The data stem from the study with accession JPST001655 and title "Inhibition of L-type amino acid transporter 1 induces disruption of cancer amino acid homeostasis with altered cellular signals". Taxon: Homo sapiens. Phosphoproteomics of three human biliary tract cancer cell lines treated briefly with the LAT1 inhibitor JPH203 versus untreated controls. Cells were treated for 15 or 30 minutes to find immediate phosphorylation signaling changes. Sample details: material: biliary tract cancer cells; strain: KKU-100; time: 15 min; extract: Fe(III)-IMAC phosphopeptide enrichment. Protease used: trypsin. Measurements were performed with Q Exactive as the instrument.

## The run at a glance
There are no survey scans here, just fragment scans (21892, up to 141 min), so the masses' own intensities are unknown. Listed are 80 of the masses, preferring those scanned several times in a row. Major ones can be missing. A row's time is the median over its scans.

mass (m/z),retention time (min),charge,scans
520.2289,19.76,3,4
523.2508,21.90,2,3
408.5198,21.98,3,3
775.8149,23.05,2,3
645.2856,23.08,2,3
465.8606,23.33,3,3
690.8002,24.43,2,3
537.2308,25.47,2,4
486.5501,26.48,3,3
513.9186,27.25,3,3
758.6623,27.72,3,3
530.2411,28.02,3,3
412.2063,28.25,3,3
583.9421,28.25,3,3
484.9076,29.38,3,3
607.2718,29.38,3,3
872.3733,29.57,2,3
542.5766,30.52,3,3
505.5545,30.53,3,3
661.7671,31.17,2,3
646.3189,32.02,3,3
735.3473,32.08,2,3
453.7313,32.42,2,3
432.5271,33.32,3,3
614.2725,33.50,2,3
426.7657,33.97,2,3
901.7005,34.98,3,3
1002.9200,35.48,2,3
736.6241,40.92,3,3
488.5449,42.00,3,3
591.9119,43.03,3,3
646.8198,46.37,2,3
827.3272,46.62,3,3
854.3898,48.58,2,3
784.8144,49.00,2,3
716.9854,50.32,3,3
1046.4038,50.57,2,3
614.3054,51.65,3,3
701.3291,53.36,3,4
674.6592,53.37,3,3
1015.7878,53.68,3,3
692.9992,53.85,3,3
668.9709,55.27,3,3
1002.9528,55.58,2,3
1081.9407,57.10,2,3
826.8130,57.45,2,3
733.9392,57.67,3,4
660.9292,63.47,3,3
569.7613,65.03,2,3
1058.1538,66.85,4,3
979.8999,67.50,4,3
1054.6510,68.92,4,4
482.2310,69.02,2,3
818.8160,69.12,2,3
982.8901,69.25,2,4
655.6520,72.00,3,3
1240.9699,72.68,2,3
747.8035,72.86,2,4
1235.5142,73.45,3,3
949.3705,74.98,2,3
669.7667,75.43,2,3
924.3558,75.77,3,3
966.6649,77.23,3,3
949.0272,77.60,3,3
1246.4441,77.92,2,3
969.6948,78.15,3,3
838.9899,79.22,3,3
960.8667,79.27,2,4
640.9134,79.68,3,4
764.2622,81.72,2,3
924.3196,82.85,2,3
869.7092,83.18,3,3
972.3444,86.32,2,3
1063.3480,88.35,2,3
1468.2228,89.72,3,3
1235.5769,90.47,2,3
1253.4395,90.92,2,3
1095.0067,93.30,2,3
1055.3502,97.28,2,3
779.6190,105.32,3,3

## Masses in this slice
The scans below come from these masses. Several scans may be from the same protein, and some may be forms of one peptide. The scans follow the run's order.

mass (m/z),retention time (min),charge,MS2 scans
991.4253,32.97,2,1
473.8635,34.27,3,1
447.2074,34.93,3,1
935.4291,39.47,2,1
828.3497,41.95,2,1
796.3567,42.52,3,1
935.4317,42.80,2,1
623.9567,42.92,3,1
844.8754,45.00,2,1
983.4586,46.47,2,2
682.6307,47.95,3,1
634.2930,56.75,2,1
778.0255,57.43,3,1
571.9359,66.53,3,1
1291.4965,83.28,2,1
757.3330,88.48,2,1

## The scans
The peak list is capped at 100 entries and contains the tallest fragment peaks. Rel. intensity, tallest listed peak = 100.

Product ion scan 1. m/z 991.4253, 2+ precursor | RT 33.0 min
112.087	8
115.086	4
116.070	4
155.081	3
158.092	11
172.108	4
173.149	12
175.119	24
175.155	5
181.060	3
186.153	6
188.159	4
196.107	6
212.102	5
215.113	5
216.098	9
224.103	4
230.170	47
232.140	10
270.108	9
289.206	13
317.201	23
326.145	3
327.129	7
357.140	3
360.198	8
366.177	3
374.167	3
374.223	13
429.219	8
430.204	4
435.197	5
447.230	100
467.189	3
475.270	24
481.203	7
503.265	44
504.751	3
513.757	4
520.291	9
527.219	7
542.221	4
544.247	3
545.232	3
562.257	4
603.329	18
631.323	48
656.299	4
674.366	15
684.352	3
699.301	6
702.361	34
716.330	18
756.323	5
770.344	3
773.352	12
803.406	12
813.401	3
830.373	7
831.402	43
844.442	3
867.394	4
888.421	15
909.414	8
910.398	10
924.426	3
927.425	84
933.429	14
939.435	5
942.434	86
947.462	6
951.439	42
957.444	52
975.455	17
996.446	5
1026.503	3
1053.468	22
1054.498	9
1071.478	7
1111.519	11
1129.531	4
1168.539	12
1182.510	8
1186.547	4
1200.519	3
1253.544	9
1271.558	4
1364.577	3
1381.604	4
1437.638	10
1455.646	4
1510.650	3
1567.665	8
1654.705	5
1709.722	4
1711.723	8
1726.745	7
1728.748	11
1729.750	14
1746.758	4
Match: [TMT6plex]-SGEQAEGS[Phospho]PGGPGDSQGR
Estimated confidence: 0.99
Source protein: Cyclin-dependent kinase inhibitor 1 (CDKN1A, P38936)
Labelled peaks:
  112.087 imm. R-NH3
  155.081 int. PG
  158.092 y1-NH3
  175.119 y1
  212.102 int. PGG
  215.113 y2-NH3
  216.098 int. SQ
  230.170 tag ion
  232.140 y2
  270.108 int. PGD
  289.206 a1
  317.201 b1
  327.129 int. GPGD
  357.140 int. PGDS
  360.198 y3
  366.177 int. PGGPG
  374.223 b2
  429.219 y4-H2O
  430.204 y4-NH3
  447.230 y4
  475.270 a3
  481.203 int. PGGPGD
  503.265 b3
  542.221 int. PGDSQG
  544.247 y5-H2O
  545.232 y5-NH3
  562.257 y5
  603.329 a4
  631.323 b4
  674.366 a5
  684.352 b5-H2O
  699.301 y7-NH3
  702.361 b5
  716.330 y7
  756.323 y8-NH3
  773.352 y8
  803.406 a6
  830.373 y9
  831.402 b6
  888.421 b7
  909.414 y10-H2O
  910.398 y10-NH3
  927.425 y10
  942.434 parent-H3PO4^2
  957.444 b8-H3PO4
  996.446 y11-H3PO4
  1053.468 y12-H3PO4
  1054.498 b9-H3PO4
  1111.519 b10-H3PO4
  1168.539 b11-H3PO4
  1182.510 y13-H3PO4
  1253.544 y14-H3PO4
  1381.604 y15-H3PO4
  1437.638 b14-H3PO4
  1510.650 y16-H3PO4
  1567.665 y17-H3PO4

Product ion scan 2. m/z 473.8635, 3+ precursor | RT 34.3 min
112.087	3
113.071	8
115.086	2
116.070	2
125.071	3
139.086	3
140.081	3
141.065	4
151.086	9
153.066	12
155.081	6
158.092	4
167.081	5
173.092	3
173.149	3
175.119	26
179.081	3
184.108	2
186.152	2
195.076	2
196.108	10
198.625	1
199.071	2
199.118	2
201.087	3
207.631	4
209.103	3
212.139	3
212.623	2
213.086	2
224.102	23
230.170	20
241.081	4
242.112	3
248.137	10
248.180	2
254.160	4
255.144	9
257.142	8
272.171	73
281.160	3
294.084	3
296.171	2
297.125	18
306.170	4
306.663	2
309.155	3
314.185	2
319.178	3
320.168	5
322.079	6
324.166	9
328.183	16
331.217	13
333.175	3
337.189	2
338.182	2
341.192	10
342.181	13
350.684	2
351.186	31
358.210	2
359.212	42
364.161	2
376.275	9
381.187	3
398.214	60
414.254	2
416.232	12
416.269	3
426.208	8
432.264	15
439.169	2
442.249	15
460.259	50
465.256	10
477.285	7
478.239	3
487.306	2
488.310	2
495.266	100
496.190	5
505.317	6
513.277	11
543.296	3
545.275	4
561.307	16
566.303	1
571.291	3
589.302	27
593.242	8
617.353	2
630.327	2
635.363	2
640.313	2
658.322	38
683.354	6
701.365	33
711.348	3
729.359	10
Match: [TMT6plex]-ETES[Phospho]APGS[Phospho]PR
Estimated confidence: 0.99
Source protein: La-related protein 1 (LARP1, Q6PKG0)
Labelled peaks:
  112.087 imm. R-NH3
  155.081 int. PG
  158.092 y1-NH3
  175.119 y1
  230.170 tag ion
  248.137 y5-H3PO4^2
  254.160 y2-H2O
  255.144 y2-NH3
  272.171 y2
  297.125 y5^2
  322.079 int. PGS[Phospho]
  331.217 a1
  341.192 y3-H3PO4
  359.212 b1
  398.214 y4-H3PO4
  432.264 a2
  439.169 y3
  442.249 b2-H2O
  460.259 b2
  495.266 y5-H3PO4
  496.190 y4
  561.307 a3
  566.303 y6-H3PO4
  571.291 b3-H2O
  589.302 b3
  593.242 y5
  658.322 b4-H3PO4
  729.359 b5-H3PO4

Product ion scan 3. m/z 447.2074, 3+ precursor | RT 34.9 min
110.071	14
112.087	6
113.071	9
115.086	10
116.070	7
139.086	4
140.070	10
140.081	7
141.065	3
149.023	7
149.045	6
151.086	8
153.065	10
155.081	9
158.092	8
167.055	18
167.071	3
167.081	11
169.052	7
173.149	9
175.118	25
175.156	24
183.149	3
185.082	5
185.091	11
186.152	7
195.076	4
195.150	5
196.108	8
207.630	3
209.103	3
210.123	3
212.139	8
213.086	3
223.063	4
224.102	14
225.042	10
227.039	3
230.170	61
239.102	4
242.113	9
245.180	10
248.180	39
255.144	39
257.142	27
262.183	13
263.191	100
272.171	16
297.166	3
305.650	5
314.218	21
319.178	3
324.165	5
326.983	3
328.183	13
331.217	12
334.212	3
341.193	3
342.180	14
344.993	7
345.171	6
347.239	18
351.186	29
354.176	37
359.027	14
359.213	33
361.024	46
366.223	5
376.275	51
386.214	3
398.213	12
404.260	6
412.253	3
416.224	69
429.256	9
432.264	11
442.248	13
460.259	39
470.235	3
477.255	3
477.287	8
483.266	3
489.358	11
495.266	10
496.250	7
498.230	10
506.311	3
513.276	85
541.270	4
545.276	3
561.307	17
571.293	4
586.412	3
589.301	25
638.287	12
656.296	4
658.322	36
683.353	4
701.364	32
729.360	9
Relative to scan 2, this peptide measures about 79.97 Da lighter. Recurring here: that scan's b1, b2, b3, y1 and y2. Moved by the same mass, divided by the ion's charge: that scan's y4 to 416.224, y5 to 513.276, y5^2 to 257.142.
Match: [TMT6plex]-ETES[Phospho]APGSPR
Estimated confidence: 0.99
Source protein: La-related protein 1 (LARP1, Q6PKG0)
Labelled peaks:
  112.087 imm. R-NH3
  158.092 y1-NH3
  175.118 y1
  224.102 int. PGS-H2O
  230.170 tag ion
  242.113 int. PGS
  255.144 y2-NH3
  257.142 y5^2
  272.171 y2
  331.217 a1
  341.193 y3-H2O
  342.180 y3-NH3
  359.213 b1
  398.213 y4-H2O
  416.224 y4
  432.264 a2
  442.248 b2-H2O
  460.259 b2
  495.266 y5-H2O
  496.250 y5-NH3
  513.276 y5
  561.307 a3
  571.293 b3-H2O
  589.301 b3
  658.322 b4-H3PO4
  729.360 b5-H3PO4

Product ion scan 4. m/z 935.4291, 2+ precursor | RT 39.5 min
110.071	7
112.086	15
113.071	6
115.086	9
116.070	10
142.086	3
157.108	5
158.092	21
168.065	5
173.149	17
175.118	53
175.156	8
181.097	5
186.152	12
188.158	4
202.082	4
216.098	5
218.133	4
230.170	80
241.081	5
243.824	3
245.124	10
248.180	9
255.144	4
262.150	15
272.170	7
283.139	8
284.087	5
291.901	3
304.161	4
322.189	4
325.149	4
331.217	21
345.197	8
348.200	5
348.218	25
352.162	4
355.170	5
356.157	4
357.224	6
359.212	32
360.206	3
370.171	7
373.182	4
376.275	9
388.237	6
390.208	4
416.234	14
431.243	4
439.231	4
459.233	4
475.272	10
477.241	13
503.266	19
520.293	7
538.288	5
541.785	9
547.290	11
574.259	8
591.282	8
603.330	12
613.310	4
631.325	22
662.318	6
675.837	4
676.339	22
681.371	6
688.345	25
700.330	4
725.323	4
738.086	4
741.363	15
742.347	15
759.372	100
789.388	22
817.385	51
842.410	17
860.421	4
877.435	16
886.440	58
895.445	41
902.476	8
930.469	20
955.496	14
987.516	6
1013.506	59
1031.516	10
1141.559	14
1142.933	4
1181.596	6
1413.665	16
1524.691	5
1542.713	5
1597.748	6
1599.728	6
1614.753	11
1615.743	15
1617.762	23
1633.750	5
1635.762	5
Match: [TMT6plex]-EGSQGELT[Phospho]PANSQSR
Estimated confidence: 0.99
Source protein: COP9 signalosome complex subunit 1 (GPS1, Q13098)
Labelled peaks:
  112.086 imm. R-NH3
  157.108 y1-H2O
  158.092 y1-NH3
  175.118 y1
  202.082 int. NS
  216.098 int. SQ
  230.170 tag ion
  245.124 y2-NH3
  262.150 y2
  283.139 int. PAN
  331.217 a1
  359.212 b1
  370.171 int. PANS
  373.182 y3-NH3
  388.237 a2
  390.208 y3
  416.234 b2
  459.233 y4-H2O
  475.272 a3
  477.241 y4
  503.266 b3
  574.259 y5-NH3
  591.282 y5
  603.330 a4
  613.310 b4-H2O
  631.325 b4
  662.318 y6
  688.345 b5
  741.363 y7-H2O
  742.347 y7-NH3
  759.372 y7
  789.388 a6
  817.385 b6
  842.410 y8-H3PO4
  886.440 parent-H3PO4^2
  902.476 a7
  930.469 b7
  955.496 y9-H3PO4
  1013.506 b8-H3PO4
  1141.559 y11-H3PO4
  1181.596 b10-H3PO4
  1413.665 y14-H3PO4
  1597.748 b14-H3PO4

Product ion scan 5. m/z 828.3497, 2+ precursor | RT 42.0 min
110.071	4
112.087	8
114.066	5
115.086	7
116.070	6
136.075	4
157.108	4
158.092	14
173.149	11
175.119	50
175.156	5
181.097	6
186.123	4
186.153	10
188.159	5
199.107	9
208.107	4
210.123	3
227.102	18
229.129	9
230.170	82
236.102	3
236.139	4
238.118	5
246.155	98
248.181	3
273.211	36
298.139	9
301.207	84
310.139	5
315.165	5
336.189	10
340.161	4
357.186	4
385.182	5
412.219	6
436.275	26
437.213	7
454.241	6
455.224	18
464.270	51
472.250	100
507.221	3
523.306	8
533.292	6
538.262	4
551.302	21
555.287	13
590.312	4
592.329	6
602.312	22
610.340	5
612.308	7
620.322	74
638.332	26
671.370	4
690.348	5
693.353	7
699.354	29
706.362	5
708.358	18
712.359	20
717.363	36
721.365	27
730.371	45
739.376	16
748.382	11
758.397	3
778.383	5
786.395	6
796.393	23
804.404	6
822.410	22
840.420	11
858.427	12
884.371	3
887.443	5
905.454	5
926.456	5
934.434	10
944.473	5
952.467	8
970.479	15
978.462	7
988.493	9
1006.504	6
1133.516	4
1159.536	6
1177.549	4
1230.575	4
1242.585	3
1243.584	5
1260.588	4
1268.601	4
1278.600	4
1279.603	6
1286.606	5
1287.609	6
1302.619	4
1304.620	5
Match: [TMT6plex]-AYSS[Phospho]PSTT[Phospho]PEAR
Estimated confidence: 0.75
Close rivals: [TMT6plex]-AYSSPS[Phospho]TT[Phospho]PEAR 0.10; [TMT6plex]-AYSSPST[Phospho]T[Phospho]PEAR 0.10
Same sequence; the site is what is uncertain.
Source protein: Protein Smaug homolog 1 (SAMD4A, Q9UPU9)
Labelled peaks (first sequence):
  112.087 imm. R-NH3
  136.075 imm. Y
  157.108 y1-H2O
  158.092 y1-NH3
  175.119 y1
  199.107 int. PE-CO
  227.102 int. PE
  229.129 y2-NH3
  230.170 tag ion
  246.155 y2
  273.211 a1
  298.139 int. PEA
  301.207 b1
  357.186 y3-H2O
  436.275 a2
  454.241 y4-H2O
  455.224 y4-NH3
  464.270 b2
  472.250 y4
  523.306 a3
  533.292 b3-H2O
  551.302 b3
  555.287 y5-H3PO4
  620.322 b4-H3PO4
  804.404 b6-H3PO4
  840.420 y8-H3PO4
  884.371 b6-H2O
  905.454 b7-H3PO4

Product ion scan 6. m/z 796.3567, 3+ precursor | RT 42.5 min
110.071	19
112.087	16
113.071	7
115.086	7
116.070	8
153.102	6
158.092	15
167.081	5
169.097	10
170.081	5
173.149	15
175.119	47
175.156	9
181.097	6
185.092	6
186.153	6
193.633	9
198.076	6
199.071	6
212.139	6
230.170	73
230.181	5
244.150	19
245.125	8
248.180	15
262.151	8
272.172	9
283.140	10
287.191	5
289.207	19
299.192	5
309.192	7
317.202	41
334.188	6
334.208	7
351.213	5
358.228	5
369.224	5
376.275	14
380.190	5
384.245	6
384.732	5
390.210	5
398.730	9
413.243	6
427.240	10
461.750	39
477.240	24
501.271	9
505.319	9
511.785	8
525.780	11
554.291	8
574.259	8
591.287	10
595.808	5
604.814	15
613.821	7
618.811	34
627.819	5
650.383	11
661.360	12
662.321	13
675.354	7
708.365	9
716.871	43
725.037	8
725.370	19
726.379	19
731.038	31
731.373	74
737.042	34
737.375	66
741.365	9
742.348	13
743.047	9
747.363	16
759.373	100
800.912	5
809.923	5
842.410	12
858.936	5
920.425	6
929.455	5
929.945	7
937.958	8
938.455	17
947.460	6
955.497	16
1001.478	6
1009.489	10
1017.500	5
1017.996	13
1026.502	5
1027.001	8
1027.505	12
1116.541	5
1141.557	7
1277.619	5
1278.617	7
Against scan 4, the neutral mass is about 517.20 Da heavier. Shared peaks include scan 4's y1, y2, y3, y4, y5, y6 and y7.
Match: [TMT6plex]-SPPREGS[Phospho]QGELT[Phospho]PANSQSR
Estimated confidence: 0.99
Source protein: COP9 signalosome complex subunit 1 (GPS1, Q13098)
Labelled peaks:
  112.087 imm. R-NH3
  158.092 y1-NH3
  175.119 y1
  230.170 tag ion
  245.125 y2-NH3
  262.151 y2
  283.140 int. PAN
  289.207 a1
  317.202 b1
  334.208 b4^2
  351.213 int. PPR
  380.190 y7^2
  390.210 y3
  398.730 b5^2
  427.240 b6^2
  461.750 b7-H3PO4^2
  477.240 y4
  525.780 b8-H3PO4^2
  554.291 b9-H3PO4^2
  574.259 y5-NH3
  591.287 y5
  618.811 b10-H3PO4^2
  650.383 b4-NH3
  662.321 y6
  675.354 b11-H3PO4^2
  741.365 y7-H2O
  742.348 y7-NH3
  759.373 y7
  842.410 y8-H3PO4
  955.497 y9-H3PO4
  1141.557 y11-H3PO4

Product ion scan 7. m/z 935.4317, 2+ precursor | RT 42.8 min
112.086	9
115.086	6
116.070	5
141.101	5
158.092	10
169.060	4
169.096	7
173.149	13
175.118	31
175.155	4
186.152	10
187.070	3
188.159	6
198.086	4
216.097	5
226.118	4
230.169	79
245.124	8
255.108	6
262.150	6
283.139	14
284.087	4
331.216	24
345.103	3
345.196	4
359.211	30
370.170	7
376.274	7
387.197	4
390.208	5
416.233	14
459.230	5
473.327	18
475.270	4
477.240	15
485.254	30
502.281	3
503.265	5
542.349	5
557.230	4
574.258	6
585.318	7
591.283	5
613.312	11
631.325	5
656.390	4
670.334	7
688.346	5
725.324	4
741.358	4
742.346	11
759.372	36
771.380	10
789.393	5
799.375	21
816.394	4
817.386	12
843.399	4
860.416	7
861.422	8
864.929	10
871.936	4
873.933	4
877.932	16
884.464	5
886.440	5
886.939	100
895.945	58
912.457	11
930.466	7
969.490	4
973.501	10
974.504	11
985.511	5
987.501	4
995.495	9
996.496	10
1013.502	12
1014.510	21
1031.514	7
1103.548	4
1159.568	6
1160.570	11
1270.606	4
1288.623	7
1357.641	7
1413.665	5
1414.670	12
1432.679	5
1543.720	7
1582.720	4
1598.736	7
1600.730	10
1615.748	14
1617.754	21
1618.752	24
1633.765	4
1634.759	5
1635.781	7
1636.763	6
The same precursor as scan 4, but 3 min later. A modification may sit on another residue here, which would move the fragments between the two sites. Recurring here: that scan's b1, b2, y1, y2, y3, y4, y5 and y7.
Match: [TMT6plex]-EGS[Phospho]QGELTPANSQSR
Estimated confidence: 0.75
Close rivals: [TMT6plex]-EGSQGELT[Phospho]PANSQSR 0.25
Same sequence; the site is what is uncertain.
Source protein: COP9 signalosome complex subunit 1 (GPS1, Q13098)
Labelled peaks (first sequence):
  112.086 imm. R-NH3
  158.092 y1-NH3
  175.118 y1
  230.169 tag ion
  245.124 y2-NH3
  262.150 y2
  283.139 int. PAN
  331.216 a1
  359.211 b1
  370.170 int. PANS
  390.208 y3
  416.233 b2
  459.230 y4-H2O
  477.240 y4
  485.254 b3-H3PO4
  574.258 y5-NH3
  591.283 y5
  613.312 b4-H3PO4
  670.334 b5-H3PO4
  741.358 y7-H2O
  742.346 y7-NH3
  759.372 y7
  799.375 b6-H3PO4
  843.399 y8-NH3
  860.416 y8
  886.440 parent-H3PO4^2
  912.457 b7-H3PO4
  973.501 y9
  974.504 y9+i
  1013.502 b8-H3PO4
  1159.568 y11
  1270.606 y12-NH3
  1413.665 y14-H3PO4

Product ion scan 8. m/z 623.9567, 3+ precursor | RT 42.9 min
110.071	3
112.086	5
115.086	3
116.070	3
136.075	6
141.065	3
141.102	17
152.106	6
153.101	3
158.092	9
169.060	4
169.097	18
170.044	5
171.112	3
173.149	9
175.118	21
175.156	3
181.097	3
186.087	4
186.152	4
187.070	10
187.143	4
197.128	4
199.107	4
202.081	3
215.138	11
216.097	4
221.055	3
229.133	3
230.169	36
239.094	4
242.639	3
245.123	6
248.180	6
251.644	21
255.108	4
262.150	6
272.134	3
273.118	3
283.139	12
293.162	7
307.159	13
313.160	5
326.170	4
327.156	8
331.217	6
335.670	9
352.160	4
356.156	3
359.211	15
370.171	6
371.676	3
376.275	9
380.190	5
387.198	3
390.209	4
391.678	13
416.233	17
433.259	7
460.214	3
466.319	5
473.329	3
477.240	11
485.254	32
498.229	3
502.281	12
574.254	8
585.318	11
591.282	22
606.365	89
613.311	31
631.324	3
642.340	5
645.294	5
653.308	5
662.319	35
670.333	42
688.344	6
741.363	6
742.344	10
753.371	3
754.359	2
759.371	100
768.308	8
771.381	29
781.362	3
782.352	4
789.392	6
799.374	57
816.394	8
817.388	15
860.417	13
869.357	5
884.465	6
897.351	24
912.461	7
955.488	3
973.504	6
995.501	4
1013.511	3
The same neutral mass as scan 4, at another charge, but 3 min later. A modification may sit on another residue here, which would move the fragments between the two sites. Recurring here: scan 4's b2, y1, y2, y3, y4, y5, y6 and y7.
Match: [TMT6plex]-EGS[Phospho]QGELTPANSQSR
Estimated confidence: 0.99
Source protein: COP9 signalosome complex subunit 1 (GPS1, Q13098)
Labelled peaks:
  112.086 imm. R-NH3
  141.102 int. PA-CO
  158.092 y1-NH3
  169.060 int. GE-H2O
  169.097 int. PA
  171.112 int. TP-CO
  175.118 y1
  181.097 int. TP-H2O
  186.087 int. QG
  187.070 int. GE
  187.143 int. LT-CO
  197.128 int. LT-H2O
  199.107 int. TP
  202.081 int. NS
  215.138 int. LT
  216.097 int. SQ
  230.169 tag ion
  245.123 y2-NH3
  255.108 int. ANS-H2O
  262.150 y2
  273.118 int. ANS
  283.139 int. PAN
  331.217 a1
  359.211 b1
  370.171 int. PANS
  371.676 y7-NH3^2
  380.190 y7^2
  390.209 y3
  416.233 b2
  460.214 y4-NH3
  477.240 y4
  485.254 b3-H3PO4
  498.229 int. PANSQ
  574.254 y5-NH3
  591.282 y5
  613.311 b4-H3PO4
  645.294 y6-NH3
  662.319 y6
  670.333 b5-H3PO4
  741.363 y7-H2O
  742.344 y7-NH3
  759.371 y7
  768.308 b5
  799.374 b6-H3PO4
  860.417 y8
  869.357 a6
  897.351 b6
  912.461 b7-H3PO4
  955.488 y9-H2O
  973.504 y9
  1013.511 b8-H3PO4

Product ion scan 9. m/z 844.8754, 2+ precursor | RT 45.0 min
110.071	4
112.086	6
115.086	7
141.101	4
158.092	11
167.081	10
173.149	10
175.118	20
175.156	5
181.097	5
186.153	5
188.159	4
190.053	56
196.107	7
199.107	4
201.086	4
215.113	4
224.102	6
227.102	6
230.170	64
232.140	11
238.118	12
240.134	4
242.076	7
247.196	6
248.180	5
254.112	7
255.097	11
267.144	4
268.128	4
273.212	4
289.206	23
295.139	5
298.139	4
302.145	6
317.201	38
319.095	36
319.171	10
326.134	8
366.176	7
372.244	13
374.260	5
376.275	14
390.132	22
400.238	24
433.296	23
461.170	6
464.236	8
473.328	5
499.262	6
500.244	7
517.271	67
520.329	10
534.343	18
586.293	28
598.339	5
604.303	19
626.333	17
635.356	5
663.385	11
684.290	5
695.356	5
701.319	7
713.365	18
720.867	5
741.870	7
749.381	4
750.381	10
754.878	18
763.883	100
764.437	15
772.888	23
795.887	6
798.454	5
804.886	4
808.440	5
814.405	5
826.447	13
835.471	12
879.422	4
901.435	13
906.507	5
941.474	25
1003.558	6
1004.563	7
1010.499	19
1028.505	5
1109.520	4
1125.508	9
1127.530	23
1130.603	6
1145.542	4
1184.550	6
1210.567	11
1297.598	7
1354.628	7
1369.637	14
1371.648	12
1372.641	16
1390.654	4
Match: [TMT6plex]-SM[Oxidation]PESLDS[Phospho]PTSGR
Estimated confidence: 0.90
Close rivals: [TMT6plex]-SM[Oxidation]PES[Phospho]LDSPTSGR 0.10
Same sequence; the site is what is uncertain.
Source protein: PDZ and LIM domain protein 5 (PDLIM5, Q96HC4)
Labelled peaks (first sequence):
  112.086 imm. R-NH3
  158.092 y1-NH3
  175.118 y1
  215.113 y2-NH3
  230.170 tag ion
  232.140 y2
  289.206 a1
  302.145 y3-NH3
  317.201 b1
  319.171 y3
  400.238 b2-CH4SO
  461.170 int. M[Oxidation]PES
  464.236 b2
  499.262 y5-H2O
  500.244 y5-NH3
  517.271 y5
  586.293 y6-H3PO4
  626.333 b4-CH4SO
  701.319 y7-H3PO4
  713.365 b5-CH4SO
  795.887 parent-H3PO4^2
  814.405 y8-H3PO4
  826.447 b6-CH4SO
  901.435 y9-H3PO4
  941.474 b7-CH4SO
  1127.530 y11-H3PO4

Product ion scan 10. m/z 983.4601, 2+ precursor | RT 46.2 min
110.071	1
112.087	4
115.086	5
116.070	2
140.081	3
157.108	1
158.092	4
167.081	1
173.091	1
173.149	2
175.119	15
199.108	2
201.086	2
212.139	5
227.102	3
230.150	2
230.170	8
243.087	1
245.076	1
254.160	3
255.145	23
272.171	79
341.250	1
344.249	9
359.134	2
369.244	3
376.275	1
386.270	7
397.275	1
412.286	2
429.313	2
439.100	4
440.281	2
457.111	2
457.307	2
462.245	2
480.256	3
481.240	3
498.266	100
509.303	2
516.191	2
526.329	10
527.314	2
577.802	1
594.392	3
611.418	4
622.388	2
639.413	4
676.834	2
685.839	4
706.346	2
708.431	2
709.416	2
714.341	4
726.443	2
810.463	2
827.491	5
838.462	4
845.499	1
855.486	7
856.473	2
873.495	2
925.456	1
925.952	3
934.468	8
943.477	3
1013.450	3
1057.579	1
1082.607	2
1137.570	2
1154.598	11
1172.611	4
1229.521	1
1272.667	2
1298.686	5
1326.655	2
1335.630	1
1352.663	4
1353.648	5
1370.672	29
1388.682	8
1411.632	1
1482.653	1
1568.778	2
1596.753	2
Match: [TMT6plex]-RAS[Phospho]ISEPSDTDPEPR
Estimated confidence: 0.60
Close rivals: [TMT6plex]-RASISEPS[Phospho]DTDPEPR 0.30
Same sequence; the site is what is uncertain.
Source protein: Serine/threonine-protein kinase 11-interacting protein (STK11IP, Q8N1F8)
Labelled peaks (first sequence):
  112.087 imm. R-NH3
  157.108 y1-H2O
  158.092 y1-NH3
  175.119 y1
  199.108 int. EP-CO
  227.102 int. EP
  230.170 tag ion
  254.160 y2-H2O
  255.145 y2-NH3
  272.171 y2
  386.270 b1
  429.313 a2
  440.281 b2-NH3
  457.307 b2
  480.256 y4-H2O
  481.240 y4-NH3
  498.266 y4
  516.191 int. PSDTD
  526.329 b3-H3PO4
  577.802 b9-H3PO4^2
  639.413 b4-H3PO4
  685.839 b11-H3PO4^2
  714.341 y6
  726.443 b5-H3PO4
  855.486 b6-H3PO4
  934.468 parent-H3PO4^2
  1013.450 y9
  1154.598 b9-H3PO4
  1229.521 y11
  1370.672 b11-H3PO4
  1411.632 y13-H3PO4
  1596.753 b13-H3PO4

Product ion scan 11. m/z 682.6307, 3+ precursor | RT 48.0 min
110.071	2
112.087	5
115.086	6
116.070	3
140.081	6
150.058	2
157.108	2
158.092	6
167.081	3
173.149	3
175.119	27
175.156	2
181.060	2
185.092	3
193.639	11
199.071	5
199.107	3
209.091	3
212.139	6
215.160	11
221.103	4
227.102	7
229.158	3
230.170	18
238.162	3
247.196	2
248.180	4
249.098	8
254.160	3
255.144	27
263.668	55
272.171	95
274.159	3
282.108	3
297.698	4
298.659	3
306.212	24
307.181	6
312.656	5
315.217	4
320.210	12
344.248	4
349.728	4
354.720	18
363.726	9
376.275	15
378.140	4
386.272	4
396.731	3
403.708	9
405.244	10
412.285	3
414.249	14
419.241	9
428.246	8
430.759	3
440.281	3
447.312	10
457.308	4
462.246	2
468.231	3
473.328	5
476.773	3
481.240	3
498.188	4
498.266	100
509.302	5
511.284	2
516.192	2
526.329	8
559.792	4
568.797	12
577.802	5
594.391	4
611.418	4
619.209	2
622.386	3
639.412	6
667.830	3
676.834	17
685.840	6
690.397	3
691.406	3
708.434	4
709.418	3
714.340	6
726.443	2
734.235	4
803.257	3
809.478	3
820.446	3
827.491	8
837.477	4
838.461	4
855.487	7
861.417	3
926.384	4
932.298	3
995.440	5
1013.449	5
Match: [TMT6plex]-RAS[Phospho]ISEPS[Phospho]DTDPEPR
Estimated confidence: 0.85
Close rivals: [TMT6plex]-RAS[Phospho]ISEPSDT[Phospho]DPEPR 0.10
Same sequence; the site is what is uncertain.
Source protein: Serine/threonine-protein kinase 11-interacting protein (STK11IP, Q8N1F8)
Labelled peaks (first sequence):
  112.087 imm. R-NH3
  157.108 y1-H2O
  158.092 y1-NH3
  175.119 y1
  193.639 b1^2
  199.107 int. EP-CO
  209.091 int. EP-H2O
  227.102 int. EP
  229.158 b2^2
  230.170 tag ion
  254.160 y2-H2O
  255.144 y2-NH3
  263.668 b3-H3PO4^2
  272.171 y2
  312.656 b3^2
  320.210 b4-H3PO4^2
  363.726 b5-H3PO4^2
  386.272 b1
  403.708 b5-H2O^2
  428.246 b6-H3PO4^2
  440.281 b2-NH3
  457.308 b2
  468.231 b6-H2O^2
  476.773 b7-H3PO4^2
  481.240 y4-NH3
  498.266 y4
  526.329 b3-H3PO4
  639.412 b4-H3PO4
  714.340 y6
  726.443 b5-H3PO4
  855.487 b6-H3PO4
  995.440 y9-H3PO4

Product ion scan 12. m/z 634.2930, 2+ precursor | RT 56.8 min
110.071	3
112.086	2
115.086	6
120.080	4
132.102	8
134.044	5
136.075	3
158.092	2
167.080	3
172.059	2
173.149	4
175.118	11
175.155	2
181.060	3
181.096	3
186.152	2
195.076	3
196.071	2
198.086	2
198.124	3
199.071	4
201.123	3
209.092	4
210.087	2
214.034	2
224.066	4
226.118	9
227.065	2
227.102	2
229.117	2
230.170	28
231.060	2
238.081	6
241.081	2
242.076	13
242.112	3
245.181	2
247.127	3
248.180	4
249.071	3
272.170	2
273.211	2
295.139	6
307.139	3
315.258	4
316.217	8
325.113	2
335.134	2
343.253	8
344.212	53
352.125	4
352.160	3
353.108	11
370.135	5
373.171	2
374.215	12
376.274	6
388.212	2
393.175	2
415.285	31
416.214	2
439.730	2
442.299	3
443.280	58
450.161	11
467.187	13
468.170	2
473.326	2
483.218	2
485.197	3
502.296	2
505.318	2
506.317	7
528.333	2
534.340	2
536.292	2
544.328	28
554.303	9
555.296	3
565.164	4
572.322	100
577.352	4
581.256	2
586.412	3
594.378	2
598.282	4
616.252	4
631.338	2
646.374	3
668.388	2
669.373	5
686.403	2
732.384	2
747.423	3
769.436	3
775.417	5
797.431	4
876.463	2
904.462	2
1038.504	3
Match: [TMT6plex]-NVEPQS[Phospho]GDL
Estimated confidence: 0.99
Source protein: Sorting nexin-29 (SNX29, Q8TEQ0)
Labelled peaks:
  132.102 y1
  198.124 int. PQ-CO
  209.092 int. EP-H2O
  226.118 int. PQ
  227.102 int. EP
  229.117 y2-H2O
  230.170 tag ion
  247.127 y2
  316.217 a1
  344.212 b1
  373.171 y4-H3PO4
  415.285 a2
  443.280 b2
  544.328 a3
  555.296 b3-NH3
  565.164 int. PQS[Phospho]GD
  572.322 b3
  598.282 y6-H3PO4
  669.373 b4
  769.436 a5
  797.431 b5
  1038.504 b8-H3PO4

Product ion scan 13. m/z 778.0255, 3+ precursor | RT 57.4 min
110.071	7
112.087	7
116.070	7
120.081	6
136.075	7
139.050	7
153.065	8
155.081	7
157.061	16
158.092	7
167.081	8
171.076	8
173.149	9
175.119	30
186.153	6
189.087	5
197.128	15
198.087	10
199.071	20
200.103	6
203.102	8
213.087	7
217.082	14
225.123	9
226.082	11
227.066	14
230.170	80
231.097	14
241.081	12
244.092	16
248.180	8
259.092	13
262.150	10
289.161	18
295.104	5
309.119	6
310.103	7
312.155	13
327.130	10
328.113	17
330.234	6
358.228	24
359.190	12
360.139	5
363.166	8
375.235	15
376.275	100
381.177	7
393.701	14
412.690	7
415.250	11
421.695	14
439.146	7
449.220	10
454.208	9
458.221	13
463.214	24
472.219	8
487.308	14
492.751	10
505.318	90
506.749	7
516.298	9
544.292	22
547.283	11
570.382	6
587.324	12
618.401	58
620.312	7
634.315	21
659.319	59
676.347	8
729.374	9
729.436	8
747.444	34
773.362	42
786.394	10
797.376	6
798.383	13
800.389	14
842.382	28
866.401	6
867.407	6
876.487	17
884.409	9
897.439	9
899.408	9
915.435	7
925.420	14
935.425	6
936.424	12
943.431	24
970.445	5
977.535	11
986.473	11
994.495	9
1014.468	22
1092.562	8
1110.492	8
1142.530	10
Match: [TMT6plex]-QGEDNS[Phospho]TAQDTEELEK[TMT6plex]
Estimated confidence: 0.95
Source protein: Protein LYRIC (MTDH, Q86UE4)
Labelled peaks:
  189.087 int. DT-CO
  199.071 int. DT-H2O
  200.103 int. AQ
  203.102 int. TE-CO
  213.087 int. TE-H2O
  217.082 int. DT
  230.170 tag ion
  231.097 int. TE
  241.081 int. EE-H2O
  244.092 int. QD
  259.092 int. EE
  330.234 a1
  358.228 b1
  360.139 int. TEE
  376.275 y1
  415.250 b2
  487.308 y2-H2O
  505.318 y2
  516.298 a3
  544.292 b3
  618.401 y3
  659.319 b4
  729.436 y4-H2O
  747.444 y4
  773.362 b5
  842.382 b6-H3PO4
  876.487 y5
  943.431 b7-H3PO4
  977.535 y6
  1014.468 b8-H3PO4
  1092.562 y7
  1142.530 b9-H3PO4

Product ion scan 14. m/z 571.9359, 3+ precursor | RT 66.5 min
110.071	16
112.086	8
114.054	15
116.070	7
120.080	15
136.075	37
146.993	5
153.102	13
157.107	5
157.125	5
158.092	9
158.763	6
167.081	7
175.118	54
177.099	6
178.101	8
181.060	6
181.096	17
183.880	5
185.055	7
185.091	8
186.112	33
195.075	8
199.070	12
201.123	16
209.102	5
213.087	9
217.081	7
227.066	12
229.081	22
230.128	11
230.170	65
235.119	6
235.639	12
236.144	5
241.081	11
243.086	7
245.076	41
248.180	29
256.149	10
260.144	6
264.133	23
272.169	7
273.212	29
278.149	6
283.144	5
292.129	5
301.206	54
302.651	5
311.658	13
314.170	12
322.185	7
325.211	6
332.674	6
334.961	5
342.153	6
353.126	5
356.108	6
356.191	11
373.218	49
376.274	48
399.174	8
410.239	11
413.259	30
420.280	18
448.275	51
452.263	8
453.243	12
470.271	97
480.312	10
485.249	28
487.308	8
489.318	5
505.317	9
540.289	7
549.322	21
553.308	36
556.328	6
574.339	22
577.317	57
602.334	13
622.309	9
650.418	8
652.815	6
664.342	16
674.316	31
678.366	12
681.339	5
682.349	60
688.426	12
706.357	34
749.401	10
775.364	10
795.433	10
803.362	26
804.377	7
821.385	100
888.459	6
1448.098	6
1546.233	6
Match: [TMT6plex]-AFEEDIET[Phospho]PPTR
Estimated confidence: 0.99
Source protein: Chromodomain-helicase-DNA-binding protein 7 (CHD7, Q9P2D1)
Labelled peaks:
  112.086 imm. R-NH3
  120.080 imm. F
  157.107 y1-H2O
  158.092 y1-NH3
  175.118 y1
  217.081 int. ED-CO
  227.066 int. ED-H2O
  230.170 tag ion
  235.639 y4^2
  245.076 int. ED
  273.212 a1
  301.206 b1
  356.191 y3-NH3
  373.218 y3
  420.280 a2
  448.275 b2
  452.263 y4-H2O
  453.243 y4-NH3
  470.271 y4
  549.322 a3
  553.308 y5-H3PO4
  577.317 b3
  678.366 a4
  682.349 y6-H3PO4
  706.357 b4
  795.433 y7-H3PO4
  821.385 b5

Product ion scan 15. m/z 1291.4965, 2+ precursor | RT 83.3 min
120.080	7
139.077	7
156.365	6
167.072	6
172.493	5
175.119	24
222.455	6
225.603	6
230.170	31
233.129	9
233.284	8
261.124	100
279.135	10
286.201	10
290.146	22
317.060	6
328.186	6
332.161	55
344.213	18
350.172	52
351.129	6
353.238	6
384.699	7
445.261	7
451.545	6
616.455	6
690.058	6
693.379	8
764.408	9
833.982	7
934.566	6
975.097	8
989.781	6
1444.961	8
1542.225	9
Match: [TMT6plex]-NTFTAWS[Phospho]DEES[Phospho]DYEIDDR
Estimated confidence: 0.40
Close rivals: [TMT6plex]-NTFTAWS[Phospho]DEESDY[Phospho]EIDDR 0.30; [TMT6plex]-NTFTAWSDEES[Phospho]DY[Phospho]EIDDR 0.15
Same sequence; the site is what is uncertain.
Source protein: La-related protein 1 (LARP1, Q6PKG0)
Labelled peaks (first sequence):
  120.080 imm. F
  175.119 y1
  230.170 tag ion
  290.146 y2
  344.213 b1
  445.261 b2
  693.379 b4
  764.408 b5

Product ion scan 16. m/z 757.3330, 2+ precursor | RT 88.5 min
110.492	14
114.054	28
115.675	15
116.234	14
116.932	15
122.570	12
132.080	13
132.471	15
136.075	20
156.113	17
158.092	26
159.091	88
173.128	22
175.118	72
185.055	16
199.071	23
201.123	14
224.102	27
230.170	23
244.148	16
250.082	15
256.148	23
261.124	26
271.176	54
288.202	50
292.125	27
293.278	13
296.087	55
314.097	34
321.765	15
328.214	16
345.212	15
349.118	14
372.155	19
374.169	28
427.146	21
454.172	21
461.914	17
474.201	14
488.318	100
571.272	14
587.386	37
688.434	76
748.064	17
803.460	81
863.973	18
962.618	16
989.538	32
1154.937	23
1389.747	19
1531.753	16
Match: [Acetyl]-AES[Phospho]DWDTVTVLR
Estimated confidence: 0.99
Source protein: Endothelial differentiation-related factor 1 (EDF1, O60869)
Labelled peaks:
  114.054 b1
  158.092 y1-NH3
  159.091 imm. W
  173.128 int. TV-CO
  175.118 y1
  201.123 int. TV
  271.176 y2-NH3
  288.202 y2
  427.146 b4-H3PO4
  488.318 y4
  587.386 y5
  688.434 y6
  803.460 y7
  989.538 y8

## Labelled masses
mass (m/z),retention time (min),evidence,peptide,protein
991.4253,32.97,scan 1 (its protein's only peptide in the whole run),[TMT6plex]-SGEQAEGS[Phospho]PGGPGDSQGR,CDKN1A (rests on one peptide)
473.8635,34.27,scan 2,[TMT6plex]-ETES[Phospho]APGS[Phospho]PR,LARP1
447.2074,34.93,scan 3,[TMT6plex]-ETES[Phospho]APGSPR,LARP1
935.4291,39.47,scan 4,[TMT6plex]-EGSQGELT[Phospho]PANSQSR,GPS1
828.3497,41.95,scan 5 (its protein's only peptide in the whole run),[TMT6plex]-AYSS[Phospho]PSTT[Phospho]PEAR (site uncertain),SAMD4A (rests on one peptide)
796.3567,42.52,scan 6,[TMT6plex]-SPPREGS[Phospho]QGELT[Phospho]PANSQSR,GPS1
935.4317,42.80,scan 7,[TMT6plex]-EGS[Phospho]QGELTPANSQSR (site uncertain),GPS1
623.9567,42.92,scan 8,[TMT6plex]-EGS[Phospho]QGELTPANSQSR,GPS1
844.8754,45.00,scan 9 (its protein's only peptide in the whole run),[TMT6plex]-SM[Oxidation]PESLDS[Phospho]PTSGR (site uncertain),PDLIM5 (rests on one peptide)
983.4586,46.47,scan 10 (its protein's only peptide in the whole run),[TMT6plex]-RAS[Phospho]ISEPSDTDPEPR (site uncertain),STK11IP (rests on one peptide)
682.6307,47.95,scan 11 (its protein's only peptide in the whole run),[TMT6plex]-RAS[Phospho]ISEPS[Phospho]DTDPEPR (site uncertain),STK11IP (rests on one peptide)
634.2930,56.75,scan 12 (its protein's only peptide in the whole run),[TMT6plex]-NVEPQS[Phospho]GDL,SNX29 (rests on one peptide)
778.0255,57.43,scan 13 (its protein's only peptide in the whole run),[TMT6plex]-QGEDNS[Phospho]TAQDTEELEK[TMT6plex],MTDH (rests on one peptide)
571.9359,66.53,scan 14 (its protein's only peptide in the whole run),[TMT6plex]-AFEEDIET[Phospho]PPTR,CHD7 (rests on one peptide)
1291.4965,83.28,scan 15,[TMT6plex]-NTFTAWS[Phospho]DEES[Phospho]DYEIDDR (site uncertain),LARP1
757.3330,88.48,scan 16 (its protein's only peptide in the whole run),[Acetyl]-AES[Phospho]DWDTVTVLR,EDF1 (rests on one peptide)

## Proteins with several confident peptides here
- Scans 2, 3 and 15: 2 peptides of La-related protein 1 (LARP1, Q6PKG0). These scans cover residues 514-523 and 621-638 of its 1096 residues.
- Scans 4, 6, 7 and 8: 2 peptides of COP9 signalosome complex subunit 1 (GPS1, Q13098). These scans cover residues 468-486 of its 491 residues.